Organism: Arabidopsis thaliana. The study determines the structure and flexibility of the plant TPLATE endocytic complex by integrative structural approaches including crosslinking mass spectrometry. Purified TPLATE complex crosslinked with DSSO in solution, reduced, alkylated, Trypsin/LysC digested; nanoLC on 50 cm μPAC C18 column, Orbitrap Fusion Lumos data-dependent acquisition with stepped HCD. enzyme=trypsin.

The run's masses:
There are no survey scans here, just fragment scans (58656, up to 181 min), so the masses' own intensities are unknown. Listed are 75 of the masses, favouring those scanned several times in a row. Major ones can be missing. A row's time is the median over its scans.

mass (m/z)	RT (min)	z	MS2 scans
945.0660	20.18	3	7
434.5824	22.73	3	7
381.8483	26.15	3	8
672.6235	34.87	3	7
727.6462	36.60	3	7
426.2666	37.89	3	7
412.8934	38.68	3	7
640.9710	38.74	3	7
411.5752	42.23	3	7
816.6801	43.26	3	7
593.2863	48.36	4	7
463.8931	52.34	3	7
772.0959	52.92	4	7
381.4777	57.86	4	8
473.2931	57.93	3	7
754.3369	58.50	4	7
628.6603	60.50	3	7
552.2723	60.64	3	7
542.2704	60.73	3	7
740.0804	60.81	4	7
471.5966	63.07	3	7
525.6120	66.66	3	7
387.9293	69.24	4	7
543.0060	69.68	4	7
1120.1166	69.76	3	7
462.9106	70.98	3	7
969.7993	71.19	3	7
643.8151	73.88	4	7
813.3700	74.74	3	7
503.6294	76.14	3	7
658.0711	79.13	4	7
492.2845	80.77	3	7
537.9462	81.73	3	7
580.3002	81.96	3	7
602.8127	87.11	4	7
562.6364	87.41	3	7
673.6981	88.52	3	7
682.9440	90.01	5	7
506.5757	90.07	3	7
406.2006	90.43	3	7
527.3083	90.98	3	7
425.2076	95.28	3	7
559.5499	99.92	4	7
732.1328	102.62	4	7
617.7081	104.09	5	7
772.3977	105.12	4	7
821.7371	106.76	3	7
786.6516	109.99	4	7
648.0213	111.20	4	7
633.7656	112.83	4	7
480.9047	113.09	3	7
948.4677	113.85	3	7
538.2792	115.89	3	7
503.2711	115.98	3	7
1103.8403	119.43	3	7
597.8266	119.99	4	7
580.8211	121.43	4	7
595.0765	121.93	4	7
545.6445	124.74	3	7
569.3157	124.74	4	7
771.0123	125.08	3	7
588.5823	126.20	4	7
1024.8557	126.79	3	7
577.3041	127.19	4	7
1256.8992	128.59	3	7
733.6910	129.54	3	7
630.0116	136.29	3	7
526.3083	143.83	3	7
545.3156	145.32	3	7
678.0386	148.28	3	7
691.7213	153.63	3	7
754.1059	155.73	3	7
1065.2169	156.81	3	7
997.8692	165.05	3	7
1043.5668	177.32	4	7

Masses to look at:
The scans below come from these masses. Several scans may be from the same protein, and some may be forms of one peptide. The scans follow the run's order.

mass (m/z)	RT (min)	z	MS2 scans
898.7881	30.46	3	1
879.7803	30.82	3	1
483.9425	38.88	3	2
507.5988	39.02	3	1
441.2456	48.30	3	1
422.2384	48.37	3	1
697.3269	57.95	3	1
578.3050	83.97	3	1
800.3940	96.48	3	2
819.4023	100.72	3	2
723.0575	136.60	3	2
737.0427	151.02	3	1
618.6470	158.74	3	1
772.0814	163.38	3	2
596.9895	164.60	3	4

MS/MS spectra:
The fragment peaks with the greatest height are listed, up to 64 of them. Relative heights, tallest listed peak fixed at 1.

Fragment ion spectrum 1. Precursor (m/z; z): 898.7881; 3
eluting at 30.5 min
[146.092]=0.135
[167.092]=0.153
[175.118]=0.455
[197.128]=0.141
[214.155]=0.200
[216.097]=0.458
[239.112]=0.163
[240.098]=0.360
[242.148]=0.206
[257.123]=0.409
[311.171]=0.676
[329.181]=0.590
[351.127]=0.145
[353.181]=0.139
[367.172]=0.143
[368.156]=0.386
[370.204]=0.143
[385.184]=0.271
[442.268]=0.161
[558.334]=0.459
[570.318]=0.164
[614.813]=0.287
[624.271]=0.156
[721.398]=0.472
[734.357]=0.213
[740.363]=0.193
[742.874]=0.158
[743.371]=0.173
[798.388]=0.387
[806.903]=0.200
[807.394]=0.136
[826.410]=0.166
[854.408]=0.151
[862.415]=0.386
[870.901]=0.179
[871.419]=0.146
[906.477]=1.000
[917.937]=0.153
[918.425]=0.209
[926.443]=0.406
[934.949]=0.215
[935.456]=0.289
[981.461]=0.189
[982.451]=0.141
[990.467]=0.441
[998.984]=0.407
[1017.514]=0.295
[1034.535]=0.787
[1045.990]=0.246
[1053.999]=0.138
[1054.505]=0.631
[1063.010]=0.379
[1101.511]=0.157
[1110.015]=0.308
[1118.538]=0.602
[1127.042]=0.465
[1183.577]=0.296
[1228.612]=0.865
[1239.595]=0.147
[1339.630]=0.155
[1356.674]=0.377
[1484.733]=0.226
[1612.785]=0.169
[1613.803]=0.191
Proposed peptide: LSQIQQQQQQQQH[+57.0215]QGQYGNVLR [90%]
Fragment matches:
m/z 175.118: y1
m/z 214.155: QI-CO internal
m/z 216.097: SQ internal
m/z 242.148: QI internal
m/z 257.123: QQ internal
m/z 311.171: b3-H2O
m/z 329.181: b3
m/z 370.204: QIQ internal
m/z 385.184: QQQ internal
m/z 442.268: b4
m/z 558.334: y5
m/z 570.318: b5
m/z 614.813: y10++
m/z 721.398: y6
m/z 734.357: y12-NH3++
m/z 742.874: y12++
m/z 743.371: y12++ 13C
m/z 798.388: y13-NH3++
m/z 806.903: y13++
m/z 862.415: y14-NH3++
m/z 906.477: y8
m/z 926.443: y15-NH3++
m/z 934.949: y15++
m/z 935.456: y15++ 13C
m/z 990.467: y16-NH3++
m/z 998.984: y16++
m/z 1017.514: y9-NH3
m/z 1034.535: y9
m/z 1054.505: y17-NH3++
m/z 1063.010: y17++
m/z 1118.538: y18-NH3++
m/z 1127.042: y18++
m/z 1183.577: y19++
m/z 1228.612: y10
m/z 1339.630: y11-NH3
m/z 1356.674: y11
m/z 1484.733: y12
m/z 1612.785: y13

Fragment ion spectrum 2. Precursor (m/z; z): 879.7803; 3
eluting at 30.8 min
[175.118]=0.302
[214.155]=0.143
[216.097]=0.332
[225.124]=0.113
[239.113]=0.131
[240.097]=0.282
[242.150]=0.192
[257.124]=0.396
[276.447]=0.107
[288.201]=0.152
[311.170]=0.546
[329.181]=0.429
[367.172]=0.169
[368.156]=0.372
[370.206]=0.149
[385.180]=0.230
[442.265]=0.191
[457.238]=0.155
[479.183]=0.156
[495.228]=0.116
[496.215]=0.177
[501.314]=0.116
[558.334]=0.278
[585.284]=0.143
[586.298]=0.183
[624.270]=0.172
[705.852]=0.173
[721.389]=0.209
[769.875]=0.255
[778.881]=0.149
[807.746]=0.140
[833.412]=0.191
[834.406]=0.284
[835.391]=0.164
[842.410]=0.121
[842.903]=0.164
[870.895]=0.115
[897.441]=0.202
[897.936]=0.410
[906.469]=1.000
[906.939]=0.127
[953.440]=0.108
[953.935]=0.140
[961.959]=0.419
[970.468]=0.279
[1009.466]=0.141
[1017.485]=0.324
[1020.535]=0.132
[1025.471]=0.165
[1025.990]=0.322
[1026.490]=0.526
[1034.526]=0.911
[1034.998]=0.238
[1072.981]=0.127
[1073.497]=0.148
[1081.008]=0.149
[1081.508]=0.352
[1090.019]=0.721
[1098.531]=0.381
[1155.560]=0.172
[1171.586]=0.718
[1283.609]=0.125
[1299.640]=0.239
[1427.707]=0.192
Against scan 1, this peptide measures about 57.02 Da lighter. The peaks in common include that scan's b3, b4, y1, y5, y6, y8 and y9. Moved by the same mass, divided by the ion's charge: scan 1's y10 to 1171.586, y10++ to 586.298, y11 to 1299.640, y12 to 1427.707, y16++ to 970.468.
Proposed peptide: LSQIQQQQQQQQHQGQYGNVLR [99%]
Fragment matches:
m/z 175.118: y1
m/z 214.155: QI-CO internal
m/z 216.097: SQ internal
m/z 242.150: QI internal
m/z 257.124: QQ internal
m/z 288.201: y2
m/z 311.170: b3-H2O
m/z 329.181: b3
m/z 370.206: QIQ internal
m/z 385.180: QQQ internal
m/z 442.265: b4
m/z 457.238: SQIQ internal
m/z 501.314: y4
m/z 558.334: y5
m/z 586.298: y10++
m/z 705.852: y12-NH3++
m/z 721.389: y6
m/z 769.875: y13-NH3++
m/z 842.410: y14++
m/z 897.936: y15-NH3++
m/z 906.469: y8
m/z 961.959: y16-NH3++
m/z 970.468: y16++
m/z 1017.485: y9-NH3
m/z 1025.990: y17-NH3++
m/z 1026.490: y17-NH3++ 13C
m/z 1034.526: y9
m/z 1090.019: y18-NH3++
m/z 1098.531: y18++
m/z 1171.586: y10
m/z 1299.640: y11
m/z 1427.707: y12

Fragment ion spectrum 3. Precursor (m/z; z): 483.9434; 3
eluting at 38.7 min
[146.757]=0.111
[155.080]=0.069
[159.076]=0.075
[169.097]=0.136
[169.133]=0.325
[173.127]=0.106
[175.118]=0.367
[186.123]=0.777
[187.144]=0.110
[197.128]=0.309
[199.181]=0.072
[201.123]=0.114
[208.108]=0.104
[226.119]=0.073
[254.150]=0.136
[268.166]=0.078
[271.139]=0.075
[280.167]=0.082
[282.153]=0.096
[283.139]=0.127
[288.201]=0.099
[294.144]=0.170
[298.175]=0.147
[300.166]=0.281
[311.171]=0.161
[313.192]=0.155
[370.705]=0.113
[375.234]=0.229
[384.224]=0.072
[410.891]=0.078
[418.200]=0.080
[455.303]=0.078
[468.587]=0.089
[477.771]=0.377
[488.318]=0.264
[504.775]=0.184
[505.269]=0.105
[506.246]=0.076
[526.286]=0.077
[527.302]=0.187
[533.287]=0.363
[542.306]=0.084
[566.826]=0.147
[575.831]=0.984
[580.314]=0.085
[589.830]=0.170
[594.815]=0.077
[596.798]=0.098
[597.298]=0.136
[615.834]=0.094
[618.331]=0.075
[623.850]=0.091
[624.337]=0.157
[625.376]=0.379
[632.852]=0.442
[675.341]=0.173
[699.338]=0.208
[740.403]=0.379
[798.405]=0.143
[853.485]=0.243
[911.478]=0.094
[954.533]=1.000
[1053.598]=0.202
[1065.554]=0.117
Proposed peptide: GKNPVTLDHLSLR [99%]
Fragment matches:
m/z 169.097: b2-NH3
m/z 169.133: PV-CO internal
m/z 173.127: VT-CO internal
m/z 175.118: y1
m/z 186.123: b2
m/z 197.128: PV internal
m/z 201.123: VT internal
m/z 282.153: b3-H2O
m/z 283.139: b3-NH3
m/z 288.201: y2
m/z 298.175: PVT internal
m/z 300.166: b3
m/z 311.171: NPV internal
m/z 313.192: y5++
m/z 370.705: y6++
m/z 375.234: y3
m/z 384.224: y10+++
m/z 477.771: y8++
m/z 488.318: y4
m/z 526.286: PVTLD internal
m/z 527.302: y9++
m/z 566.826: y10-H2O++
m/z 575.831: y10++
m/z 623.850: y11-H2O++
m/z 624.337: y11-NH3++
m/z 625.376: y5
m/z 632.852: y11++
m/z 740.403: y6
m/z 853.485: y7
m/z 954.533: y8
m/z 1053.598: y9

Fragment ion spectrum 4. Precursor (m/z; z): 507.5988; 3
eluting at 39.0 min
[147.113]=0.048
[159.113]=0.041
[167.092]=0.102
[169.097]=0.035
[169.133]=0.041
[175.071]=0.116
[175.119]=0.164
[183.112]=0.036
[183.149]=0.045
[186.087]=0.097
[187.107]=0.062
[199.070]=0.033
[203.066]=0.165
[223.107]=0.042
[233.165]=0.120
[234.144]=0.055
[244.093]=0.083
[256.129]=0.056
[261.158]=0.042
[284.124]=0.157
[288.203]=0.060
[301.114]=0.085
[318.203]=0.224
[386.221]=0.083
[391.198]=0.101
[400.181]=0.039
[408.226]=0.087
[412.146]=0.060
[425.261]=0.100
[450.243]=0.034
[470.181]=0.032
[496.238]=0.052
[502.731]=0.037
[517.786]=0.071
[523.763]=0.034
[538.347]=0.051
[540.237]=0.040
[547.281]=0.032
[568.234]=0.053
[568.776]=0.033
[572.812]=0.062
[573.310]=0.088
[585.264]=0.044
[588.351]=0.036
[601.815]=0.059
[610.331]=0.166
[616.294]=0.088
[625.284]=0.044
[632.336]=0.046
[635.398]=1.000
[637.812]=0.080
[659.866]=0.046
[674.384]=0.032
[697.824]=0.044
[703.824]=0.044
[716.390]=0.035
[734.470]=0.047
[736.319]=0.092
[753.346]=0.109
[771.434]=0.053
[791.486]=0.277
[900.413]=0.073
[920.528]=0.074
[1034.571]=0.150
Proposed peptide: DSVGQNEGVPLHLR [99%]
Fragment matches:
m/z 159.113: SV-CO internal
m/z 169.097: SV-H2O internal
m/z 175.071: a2
m/z 175.119: y1
m/z 186.087: GQ internal
m/z 187.107: SV internal
m/z 203.066: b2
m/z 244.093: NE internal
m/z 284.124: b3-H2O
m/z 288.203: y2
m/z 301.114: NEG internal
m/z 318.203: y5++
m/z 400.181: NEGV internal
m/z 425.261: y3
m/z 517.786: y9++
m/z 538.347: y4
m/z 572.812: y10-H2O++
m/z 573.310: y10-NH3++
m/z 601.815: y11-NH3++
m/z 610.331: y11++
m/z 635.398: y5
m/z 659.866: y12++
m/z 734.470: y6
m/z 791.486: y7
m/z 920.528: y8
m/z 1034.571: y9

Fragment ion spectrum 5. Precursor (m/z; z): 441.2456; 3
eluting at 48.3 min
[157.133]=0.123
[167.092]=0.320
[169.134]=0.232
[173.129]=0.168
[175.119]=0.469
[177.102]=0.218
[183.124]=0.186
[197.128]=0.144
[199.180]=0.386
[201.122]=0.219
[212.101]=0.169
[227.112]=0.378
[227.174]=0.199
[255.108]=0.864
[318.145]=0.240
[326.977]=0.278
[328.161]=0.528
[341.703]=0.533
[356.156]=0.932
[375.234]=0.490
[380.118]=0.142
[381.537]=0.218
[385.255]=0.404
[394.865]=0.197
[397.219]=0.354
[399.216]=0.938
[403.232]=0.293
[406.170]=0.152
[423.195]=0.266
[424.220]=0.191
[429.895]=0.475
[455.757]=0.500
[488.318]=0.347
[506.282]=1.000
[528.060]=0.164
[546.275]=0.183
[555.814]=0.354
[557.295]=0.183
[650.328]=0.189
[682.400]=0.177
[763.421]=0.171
Relative to scan 3, this peptide measures about 128.09 Da lighter. The peaks in common include scan 3's y1, y3 and y4.
Proposed peptide: NPVTLDH[+57.0215]LSLR [90%]
Fragment matches:
m/z 175.119: y1
m/z 212.101: b2
m/z 341.703: y5++
m/z 375.234: y3
m/z 399.216: y6++
m/z 403.232: y10+++
m/z 423.195: LDH[+57.0215] internal
m/z 455.757: y7++
m/z 488.318: y4
m/z 506.282: y8++
m/z 555.814: y9++
m/z 682.400: y5

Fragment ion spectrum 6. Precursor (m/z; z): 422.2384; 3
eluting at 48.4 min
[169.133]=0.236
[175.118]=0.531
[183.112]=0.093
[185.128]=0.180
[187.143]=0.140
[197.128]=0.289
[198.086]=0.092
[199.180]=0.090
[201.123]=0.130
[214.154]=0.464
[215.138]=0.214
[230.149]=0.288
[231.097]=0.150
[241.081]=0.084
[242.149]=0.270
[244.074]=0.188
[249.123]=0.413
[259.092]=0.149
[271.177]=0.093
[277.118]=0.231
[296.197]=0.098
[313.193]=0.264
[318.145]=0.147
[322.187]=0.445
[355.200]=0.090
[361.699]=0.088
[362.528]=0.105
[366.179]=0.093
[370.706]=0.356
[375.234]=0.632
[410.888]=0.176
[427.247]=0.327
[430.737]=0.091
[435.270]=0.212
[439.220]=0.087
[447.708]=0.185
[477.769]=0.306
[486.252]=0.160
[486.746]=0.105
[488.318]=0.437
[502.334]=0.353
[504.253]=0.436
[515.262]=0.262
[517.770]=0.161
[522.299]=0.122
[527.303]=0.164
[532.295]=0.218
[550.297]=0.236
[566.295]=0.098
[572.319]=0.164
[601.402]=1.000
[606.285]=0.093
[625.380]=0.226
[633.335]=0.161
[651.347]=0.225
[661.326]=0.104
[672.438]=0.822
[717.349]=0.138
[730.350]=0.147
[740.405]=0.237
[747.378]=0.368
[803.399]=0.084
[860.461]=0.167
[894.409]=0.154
Relative to scan 5, the neutral mass is about 57.02 Da lighter. The peaks in common include scan 5's y1, y3 and y4. Shifted by that mass, divided by the ion's charge: scan 5's y5 to 625.380, y5++ to 313.193, y6++ to 370.706, y7++ to 427.247, y8++ to 477.769.
Proposed peptide: NPVTLDHLSLR [99%]
Fragment matches:
m/z 175.118: y1
m/z 271.177: y2-NH3
m/z 313.193: y5++
m/z 361.699: y6-H2O++
m/z 366.179: LDH internal
m/z 370.706: y6++
m/z 375.234: y3
m/z 427.247: y7++
m/z 477.769: y8++
m/z 488.318: y4
m/z 527.303: y9++
m/z 625.380: y5
m/z 740.405: y6

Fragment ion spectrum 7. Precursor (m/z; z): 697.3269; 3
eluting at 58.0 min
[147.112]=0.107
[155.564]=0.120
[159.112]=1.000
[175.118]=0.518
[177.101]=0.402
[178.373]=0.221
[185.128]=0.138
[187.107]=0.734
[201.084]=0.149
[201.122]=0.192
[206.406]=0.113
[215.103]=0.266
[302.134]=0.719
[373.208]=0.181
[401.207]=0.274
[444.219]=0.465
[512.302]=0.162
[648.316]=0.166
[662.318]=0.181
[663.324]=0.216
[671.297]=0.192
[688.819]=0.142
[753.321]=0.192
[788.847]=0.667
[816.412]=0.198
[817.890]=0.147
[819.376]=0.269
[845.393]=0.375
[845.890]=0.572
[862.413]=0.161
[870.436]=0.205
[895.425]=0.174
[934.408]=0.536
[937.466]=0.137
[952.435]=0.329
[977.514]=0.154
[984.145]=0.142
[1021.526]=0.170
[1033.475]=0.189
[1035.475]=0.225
Proposed peptide: SVDVIAEDDLVDSC[+57.0215]KPGDR [99%]
Fragment matches:
m/z 159.112: a2
m/z 175.118: y1
m/z 185.128: IA internal
m/z 187.107: b2
m/z 201.084: AE internal
m/z 215.103: VD internal
m/z 302.134: b3
m/z 373.208: a4
m/z 401.207: b4
m/z 444.219: y4
m/z 688.819: y12++
m/z 753.321: y13++
m/z 788.847: y14++
m/z 819.376: y7
m/z 845.393: y15++
m/z 845.890: y15++ 13C
m/z 934.408: y8
m/z 952.435: y17++
m/z 1033.475: y9

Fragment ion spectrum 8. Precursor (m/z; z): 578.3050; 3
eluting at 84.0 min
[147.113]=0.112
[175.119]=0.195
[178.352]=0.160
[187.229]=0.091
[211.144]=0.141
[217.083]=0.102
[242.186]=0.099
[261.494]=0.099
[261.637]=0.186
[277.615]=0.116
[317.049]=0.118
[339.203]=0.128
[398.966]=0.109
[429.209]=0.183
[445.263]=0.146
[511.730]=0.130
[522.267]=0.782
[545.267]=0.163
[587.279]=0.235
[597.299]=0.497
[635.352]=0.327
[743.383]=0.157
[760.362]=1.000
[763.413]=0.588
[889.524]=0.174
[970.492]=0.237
Proposed peptide: RLPDDYPIQIPSYR [99%]
Fragment matches:
m/z 175.119: y1
m/z 211.144: LP internal
m/z 261.637: y4++
m/z 339.203: PIQ internal
m/z 429.209: b7++
m/z 522.267: y4
m/z 597.299: b5
m/z 635.352: y5
m/z 760.362: b6
m/z 763.413: y6
m/z 970.492: b8

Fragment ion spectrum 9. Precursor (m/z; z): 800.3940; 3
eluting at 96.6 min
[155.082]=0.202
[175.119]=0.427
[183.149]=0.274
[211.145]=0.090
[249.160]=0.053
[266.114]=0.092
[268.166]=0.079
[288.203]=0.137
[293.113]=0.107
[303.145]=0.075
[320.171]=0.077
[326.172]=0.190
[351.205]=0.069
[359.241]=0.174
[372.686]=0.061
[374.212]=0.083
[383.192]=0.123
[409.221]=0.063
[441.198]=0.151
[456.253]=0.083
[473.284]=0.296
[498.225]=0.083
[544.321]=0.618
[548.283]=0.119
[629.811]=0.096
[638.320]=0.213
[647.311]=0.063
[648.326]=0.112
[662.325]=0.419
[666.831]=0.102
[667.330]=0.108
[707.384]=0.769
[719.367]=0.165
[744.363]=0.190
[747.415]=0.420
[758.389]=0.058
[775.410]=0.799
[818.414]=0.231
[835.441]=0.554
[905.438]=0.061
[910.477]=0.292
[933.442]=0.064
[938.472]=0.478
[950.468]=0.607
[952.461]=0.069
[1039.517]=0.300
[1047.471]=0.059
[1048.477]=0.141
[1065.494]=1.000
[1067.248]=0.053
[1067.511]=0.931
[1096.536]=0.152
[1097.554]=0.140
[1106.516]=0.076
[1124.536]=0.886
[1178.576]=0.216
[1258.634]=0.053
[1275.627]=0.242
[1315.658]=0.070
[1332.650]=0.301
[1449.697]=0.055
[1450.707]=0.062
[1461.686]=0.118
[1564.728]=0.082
Proposed peptide: YRVENLYEGPLDDQYANAIR [99%]
Fragment matches:
m/z 155.082: GP internal
m/z 175.119: y1
m/z 183.149: PL-CO internal
m/z 211.145: PL internal
m/z 268.166: GPL internal
m/z 288.203: y2
m/z 293.113: YE internal
m/z 303.145: b2-NH3
m/z 320.171: b2
m/z 326.172: PLD internal
m/z 359.241: y3
m/z 383.192: GPLD internal
m/z 441.198: PLDD internal
m/z 456.253: y4-NH3
m/z 473.284: y4
m/z 544.321: y5
m/z 548.283: b4
m/z 629.811: y11-NH3++
m/z 638.320: y11++
m/z 662.325: b5
m/z 666.831: y12++
m/z 667.330: y12++ 13C
m/z 707.384: y6
m/z 747.415: a6
m/z 758.389: b6-NH3
m/z 775.410: b6
m/z 818.414: y7-NH3
m/z 835.441: y7
m/z 910.477: a7
m/z 933.442: y8-NH3
m/z 938.472: b7
m/z 950.468: y8
m/z 1039.517: a8
m/z 1048.477: y9-NH3
m/z 1065.494: y9
m/z 1067.511: b8
m/z 1096.536: a9
m/z 1106.516: b9-H2O
m/z 1124.536: b9
m/z 1178.576: y10
m/z 1275.627: y11
m/z 1332.650: y12
m/z 1449.697: b12
m/z 1450.707: b12 13C
m/z 1461.686: y13
m/z 1564.728: b13

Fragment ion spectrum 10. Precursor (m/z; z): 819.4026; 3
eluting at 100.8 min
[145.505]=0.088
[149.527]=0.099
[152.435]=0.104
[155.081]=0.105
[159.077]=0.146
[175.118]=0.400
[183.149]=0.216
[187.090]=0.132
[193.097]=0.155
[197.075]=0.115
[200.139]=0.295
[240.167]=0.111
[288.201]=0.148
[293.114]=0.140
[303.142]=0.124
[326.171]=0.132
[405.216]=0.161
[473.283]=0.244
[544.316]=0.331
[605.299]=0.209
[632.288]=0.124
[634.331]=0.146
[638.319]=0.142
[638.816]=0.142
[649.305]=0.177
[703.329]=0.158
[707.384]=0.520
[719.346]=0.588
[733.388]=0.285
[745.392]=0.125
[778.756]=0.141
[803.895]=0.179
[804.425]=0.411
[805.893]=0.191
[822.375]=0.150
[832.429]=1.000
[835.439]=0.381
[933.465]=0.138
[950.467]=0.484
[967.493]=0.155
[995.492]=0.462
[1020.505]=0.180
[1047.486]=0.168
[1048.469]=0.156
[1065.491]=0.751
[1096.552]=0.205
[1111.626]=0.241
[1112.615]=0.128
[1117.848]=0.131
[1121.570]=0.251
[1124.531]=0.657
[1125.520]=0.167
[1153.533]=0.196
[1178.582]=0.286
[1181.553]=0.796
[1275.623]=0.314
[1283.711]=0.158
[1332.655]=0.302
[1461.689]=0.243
Relative to scan 9, the neutral mass is about 57.03 Da heavier. Shared peaks include that scan's y7, y8, y9, y10, y11, y11++, y12 and y13. Moved by the same mass: scan 9's b4 to 605.299, b5 to 719.346, b6 to 832.429, b7 to 995.492, b8 to 1124.531.
Proposed peptide: [+57.0215]-YRVENLYEGPLDDQYANAIR [50%]; or YRVE[+57.0215]NLYEGPLDDQYANAIR [20%]
Fragment matches under the best match:
m/z 155.081: GP internal
m/z 175.118: y1
m/z 193.097: a1
m/z 288.201: y2
m/z 293.114: YE internal
m/z 326.171: PLD internal
m/z 473.283: y4
m/z 544.316: y5
m/z 605.299: b4
m/z 638.319: y11++
m/z 638.816: y11++ 13C
m/z 707.384: y6
m/z 719.346: b5
m/z 832.429: b6
m/z 835.439: y7
m/z 950.467: y8
m/z 967.493: a7
m/z 995.492: b7
m/z 1047.486: y9-H2O
m/z 1048.469: y9-NH3
m/z 1065.491: y9
m/z 1124.531: b8
m/z 1178.582: y10
m/z 1181.553: b9
m/z 1275.623: y11
m/z 1332.655: y12
m/z 1461.689: y13

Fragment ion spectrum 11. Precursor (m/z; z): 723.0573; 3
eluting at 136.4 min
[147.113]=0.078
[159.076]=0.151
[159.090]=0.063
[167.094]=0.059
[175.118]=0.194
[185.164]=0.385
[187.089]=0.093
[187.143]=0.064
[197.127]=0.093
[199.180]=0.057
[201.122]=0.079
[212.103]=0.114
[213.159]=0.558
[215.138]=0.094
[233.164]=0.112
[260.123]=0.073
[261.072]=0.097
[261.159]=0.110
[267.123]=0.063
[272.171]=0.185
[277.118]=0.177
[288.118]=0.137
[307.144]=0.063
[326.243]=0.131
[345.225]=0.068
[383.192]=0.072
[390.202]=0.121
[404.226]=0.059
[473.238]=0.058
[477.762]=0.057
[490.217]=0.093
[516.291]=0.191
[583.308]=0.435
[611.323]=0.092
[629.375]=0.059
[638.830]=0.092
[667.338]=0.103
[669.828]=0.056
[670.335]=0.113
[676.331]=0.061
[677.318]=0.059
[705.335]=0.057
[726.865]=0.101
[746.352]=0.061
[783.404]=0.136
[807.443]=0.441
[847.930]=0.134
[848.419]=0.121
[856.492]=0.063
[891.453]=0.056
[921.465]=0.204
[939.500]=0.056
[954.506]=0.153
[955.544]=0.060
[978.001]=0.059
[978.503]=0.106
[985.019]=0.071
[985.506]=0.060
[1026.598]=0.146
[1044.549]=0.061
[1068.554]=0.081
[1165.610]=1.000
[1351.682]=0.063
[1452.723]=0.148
Proposed peptide: VLIFEITE[+57.0215]PNFPVHEAVR [90%]
Fragment matches:
m/z 175.118: y1
m/z 185.164: a2
m/z 187.143: IT-CO internal
m/z 197.127: PV internal
m/z 212.103: PN internal
m/z 213.159: b2
m/z 215.138: IT internal
m/z 233.164: IF-CO internal
m/z 260.123: TE[+57.0215]-CO internal
m/z 261.159: IF internal
m/z 277.118: FE internal
m/z 288.118: TE[+57.0215] internal
m/z 326.243: b3
m/z 345.225: y3
m/z 390.202: IFE internal
m/z 404.226: y7++
m/z 477.762: y8++
m/z 583.308: y10++
m/z 611.323: y5
m/z 667.338: y11-H2O++
m/z 676.331: y11++
m/z 726.865: y12++
m/z 783.404: y13++
m/z 807.443: y7
m/z 847.930: y14++
m/z 921.465: y15++
m/z 954.506: y8
m/z 978.001: y16++
m/z 978.503: y16++ 13C
m/z 1068.554: y9
m/z 1165.610: y10
m/z 1351.682: y11
m/z 1452.723: y12

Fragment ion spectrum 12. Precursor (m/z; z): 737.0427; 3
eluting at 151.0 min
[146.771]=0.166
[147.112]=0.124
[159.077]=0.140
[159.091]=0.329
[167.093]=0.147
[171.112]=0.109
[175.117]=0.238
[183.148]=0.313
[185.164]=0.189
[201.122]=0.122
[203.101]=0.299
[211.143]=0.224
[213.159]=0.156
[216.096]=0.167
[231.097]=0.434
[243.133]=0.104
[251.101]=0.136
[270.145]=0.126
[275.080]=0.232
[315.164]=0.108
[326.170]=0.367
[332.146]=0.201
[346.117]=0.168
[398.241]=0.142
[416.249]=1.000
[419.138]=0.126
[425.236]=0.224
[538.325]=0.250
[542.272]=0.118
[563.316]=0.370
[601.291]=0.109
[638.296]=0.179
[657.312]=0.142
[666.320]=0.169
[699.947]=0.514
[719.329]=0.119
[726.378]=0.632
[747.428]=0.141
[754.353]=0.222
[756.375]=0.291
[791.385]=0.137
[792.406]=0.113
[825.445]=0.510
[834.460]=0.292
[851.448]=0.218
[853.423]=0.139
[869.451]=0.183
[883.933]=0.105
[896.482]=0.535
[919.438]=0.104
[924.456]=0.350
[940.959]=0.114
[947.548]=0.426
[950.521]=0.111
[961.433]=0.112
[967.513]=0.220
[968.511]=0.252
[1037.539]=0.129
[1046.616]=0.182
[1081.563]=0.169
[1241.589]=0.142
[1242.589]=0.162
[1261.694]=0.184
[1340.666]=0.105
Proposed peptide: TETPLDVLVC[+57.0215]NAAVYFPTAK [99%]
Fragment matches:
m/z 147.112: y1
m/z 171.112: AV internal
m/z 183.148: PL-CO internal
m/z 185.164: VL-CO internal
m/z 201.122: y2-NH3
m/z 203.101: a2
m/z 211.143: PL internal
m/z 213.159: VL internal
m/z 231.097: b2
m/z 270.145: PTA internal
m/z 275.080: C[+57.0215]N internal
m/z 326.170: PLD internal
m/z 332.146: b3
m/z 346.117: C[+57.0215]NA internal
m/z 398.241: y4-H2O
m/z 416.249: y4
m/z 425.236: PLDV internal
m/z 538.325: PLDVL internal
m/z 542.272: b5
m/z 563.316: y5
m/z 657.312: b6
m/z 726.378: y6
m/z 756.375: b7
m/z 825.445: y7
m/z 851.448: b8-H2O
m/z 869.451: b8
m/z 896.482: y8
m/z 950.521: b9-H2O
m/z 967.513: y9
m/z 968.511: b9
m/z 1081.563: y10
m/z 1241.589: y11
m/z 1242.589: b11
m/z 1340.666: y12

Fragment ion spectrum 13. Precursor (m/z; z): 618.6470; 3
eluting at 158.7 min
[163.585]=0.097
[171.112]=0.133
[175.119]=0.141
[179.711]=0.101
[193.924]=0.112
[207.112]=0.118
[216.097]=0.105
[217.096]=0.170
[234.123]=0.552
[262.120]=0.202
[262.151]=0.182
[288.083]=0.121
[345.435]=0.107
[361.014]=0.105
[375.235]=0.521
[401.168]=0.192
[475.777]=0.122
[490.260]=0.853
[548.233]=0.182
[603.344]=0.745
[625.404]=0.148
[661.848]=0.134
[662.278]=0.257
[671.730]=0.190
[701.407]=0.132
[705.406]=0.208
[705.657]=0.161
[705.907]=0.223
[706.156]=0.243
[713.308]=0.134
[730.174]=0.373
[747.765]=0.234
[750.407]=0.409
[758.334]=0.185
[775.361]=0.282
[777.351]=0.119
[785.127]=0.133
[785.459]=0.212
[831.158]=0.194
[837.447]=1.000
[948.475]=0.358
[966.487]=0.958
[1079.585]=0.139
Proposed peptide: NFLDGDLIESFLDLSR [99%]
Fragment matches:
m/z 175.119: y1
m/z 234.123: a2
m/z 262.120: b2
m/z 262.151: y2
m/z 288.083: DGD internal
m/z 375.235: y3
m/z 401.168: LDGD internal
m/z 490.260: y4
m/z 603.344: y5
m/z 662.278: b6
m/z 750.407: y6
m/z 758.334: b7-NH3
m/z 775.361: b7
m/z 837.447: y7
m/z 948.475: y8-H2O
m/z 966.487: y8
m/z 1079.585: y9

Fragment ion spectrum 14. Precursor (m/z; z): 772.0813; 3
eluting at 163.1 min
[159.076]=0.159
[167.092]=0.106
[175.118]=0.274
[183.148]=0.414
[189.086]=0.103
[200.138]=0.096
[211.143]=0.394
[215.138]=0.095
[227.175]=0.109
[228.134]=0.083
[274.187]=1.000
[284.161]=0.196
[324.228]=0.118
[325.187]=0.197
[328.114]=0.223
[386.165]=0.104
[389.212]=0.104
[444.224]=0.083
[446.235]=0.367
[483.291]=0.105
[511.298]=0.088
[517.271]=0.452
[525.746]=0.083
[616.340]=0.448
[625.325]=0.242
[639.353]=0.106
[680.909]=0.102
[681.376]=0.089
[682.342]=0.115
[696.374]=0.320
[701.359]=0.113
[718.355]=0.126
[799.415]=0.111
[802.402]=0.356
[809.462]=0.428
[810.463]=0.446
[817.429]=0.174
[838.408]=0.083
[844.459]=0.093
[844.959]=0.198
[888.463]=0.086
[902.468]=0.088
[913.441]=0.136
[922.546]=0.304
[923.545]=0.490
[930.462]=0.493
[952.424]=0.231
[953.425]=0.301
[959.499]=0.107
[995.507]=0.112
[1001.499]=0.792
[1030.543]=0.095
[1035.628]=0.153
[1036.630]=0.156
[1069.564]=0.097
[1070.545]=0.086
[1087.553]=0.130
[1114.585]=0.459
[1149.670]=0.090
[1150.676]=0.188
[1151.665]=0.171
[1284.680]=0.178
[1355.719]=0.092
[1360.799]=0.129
Proposed peptide: STLTDSLVAAAGIIAQE[+57.0215]VAGDVR [90%]
Fragment matches:
m/z 175.118: y1
m/z 189.086: b2
m/z 215.138: TL internal
m/z 227.175: II internal
m/z 228.134: VAG internal
m/z 274.187: y2
m/z 284.161: b3-H2O
m/z 386.165: AQE[+57.0215] internal
m/z 389.212: y3
m/z 446.235: y4
m/z 517.271: y5
m/z 616.340: y6
m/z 718.355: b7
m/z 799.415: b8-H2O
m/z 802.402: y7
m/z 817.429: b8
m/z 888.463: b9
m/z 913.441: y8-NH3
m/z 930.462: y8
m/z 959.499: b10
m/z 1001.499: y9
m/z 1030.543: b11
m/z 1087.553: b12
m/z 1114.585: y10
m/z 1284.680: y12
m/z 1355.719: y13

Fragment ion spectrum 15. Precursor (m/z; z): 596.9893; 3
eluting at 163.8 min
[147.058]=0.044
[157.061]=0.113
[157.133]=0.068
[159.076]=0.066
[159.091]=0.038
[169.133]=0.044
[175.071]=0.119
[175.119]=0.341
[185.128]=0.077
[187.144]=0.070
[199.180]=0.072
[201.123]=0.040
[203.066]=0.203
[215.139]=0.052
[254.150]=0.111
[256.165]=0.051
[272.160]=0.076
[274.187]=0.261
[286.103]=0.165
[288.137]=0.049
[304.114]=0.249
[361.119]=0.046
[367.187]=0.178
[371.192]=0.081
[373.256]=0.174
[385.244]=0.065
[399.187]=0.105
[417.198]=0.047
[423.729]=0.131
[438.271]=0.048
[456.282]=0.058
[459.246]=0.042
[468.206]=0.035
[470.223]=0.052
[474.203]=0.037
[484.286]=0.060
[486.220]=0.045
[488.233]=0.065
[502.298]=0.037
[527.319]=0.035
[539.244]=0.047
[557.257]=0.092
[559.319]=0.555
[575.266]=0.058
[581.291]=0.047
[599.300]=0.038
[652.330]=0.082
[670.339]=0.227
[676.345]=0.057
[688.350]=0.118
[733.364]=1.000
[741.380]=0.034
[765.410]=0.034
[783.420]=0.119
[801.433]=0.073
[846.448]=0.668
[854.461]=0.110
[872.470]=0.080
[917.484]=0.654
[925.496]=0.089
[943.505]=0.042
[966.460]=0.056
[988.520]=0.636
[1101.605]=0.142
Proposed peptide: AEEAGFKAIALTVDTPR [25%]
Fragment matches:
m/z 175.119: y1
m/z 367.187: b7++
m/z 459.246: b9++
m/z 484.286: y9-H2O++
m/z 670.339: y6-H2O
m/z 688.350: y6
m/z 733.364: b7
m/z 801.433: y7
m/z 854.461: y8-H2O
m/z 872.470: y8
m/z 917.484: b9
m/z 988.520: b10
m/z 1101.605: b11

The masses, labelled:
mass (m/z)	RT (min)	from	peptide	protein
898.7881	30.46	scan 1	LSQIQQQQQQQQH[+57.0215]QGQYGNVLR	TAF12B
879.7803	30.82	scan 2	LSQIQQQQQQQQHQGQYGNVLR	TAF12B
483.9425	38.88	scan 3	GKNPVTLDHLSLR	SMD1A
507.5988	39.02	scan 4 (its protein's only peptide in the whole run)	DSVGQNEGVPLHLR	AAA-type ATPase family protein (O48696) (rests on one peptide)
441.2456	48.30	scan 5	NPVTLDH[+57.0215]LSLR	SMD1A
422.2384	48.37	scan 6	NPVTLDHLSLR	SMD1A
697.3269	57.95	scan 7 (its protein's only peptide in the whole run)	SVDVIAEDDLVDSC[+57.0215]KPGDR	MCM3 (rests on one peptide)
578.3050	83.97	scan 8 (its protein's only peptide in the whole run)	RLPDDYPIQIPSYR	SNL5 (rests on one peptide)
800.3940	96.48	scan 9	YRVENLYEGPLDDQYANAIR	LOS1
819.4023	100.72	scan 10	[+57.0215]-YRVENLYEGPLDDQYANAIR (uncertain)	LOS1, if the peptide is right
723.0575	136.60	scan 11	VLIFEITE[+57.0215]PNFPVHEAVR	DRT111
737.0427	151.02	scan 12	TETPLDVLVC[+57.0215]NAAVYFPTAK	PORB
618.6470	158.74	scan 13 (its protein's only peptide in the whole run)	NFLDGDLIESFLDLSR	DDB1A (rests on one peptide)
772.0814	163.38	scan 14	STLTDSLVAAAGIIAQE[+57.0215]VAGDVR	LOS1
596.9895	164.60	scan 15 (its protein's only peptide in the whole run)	AEEAGFKAIALTVDTPR (only a guess)	GLO5, if the peptide is right (rests on one peptide)

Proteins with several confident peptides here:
- Scans 3, 5 and 6: 2 peptides of Small nuclear ribonucleoprotein SmD1a (SMD1A, Q9SSF1). These scans cover residues 49-61 of its 114 residues.
- Scans 9 and 14: 2 peptides of Elongation factor 2 (LOS1, Q9ASR1). These scans cover residues 33-55 and 349-368 of its 843 residues. Scan 10 may belong here too.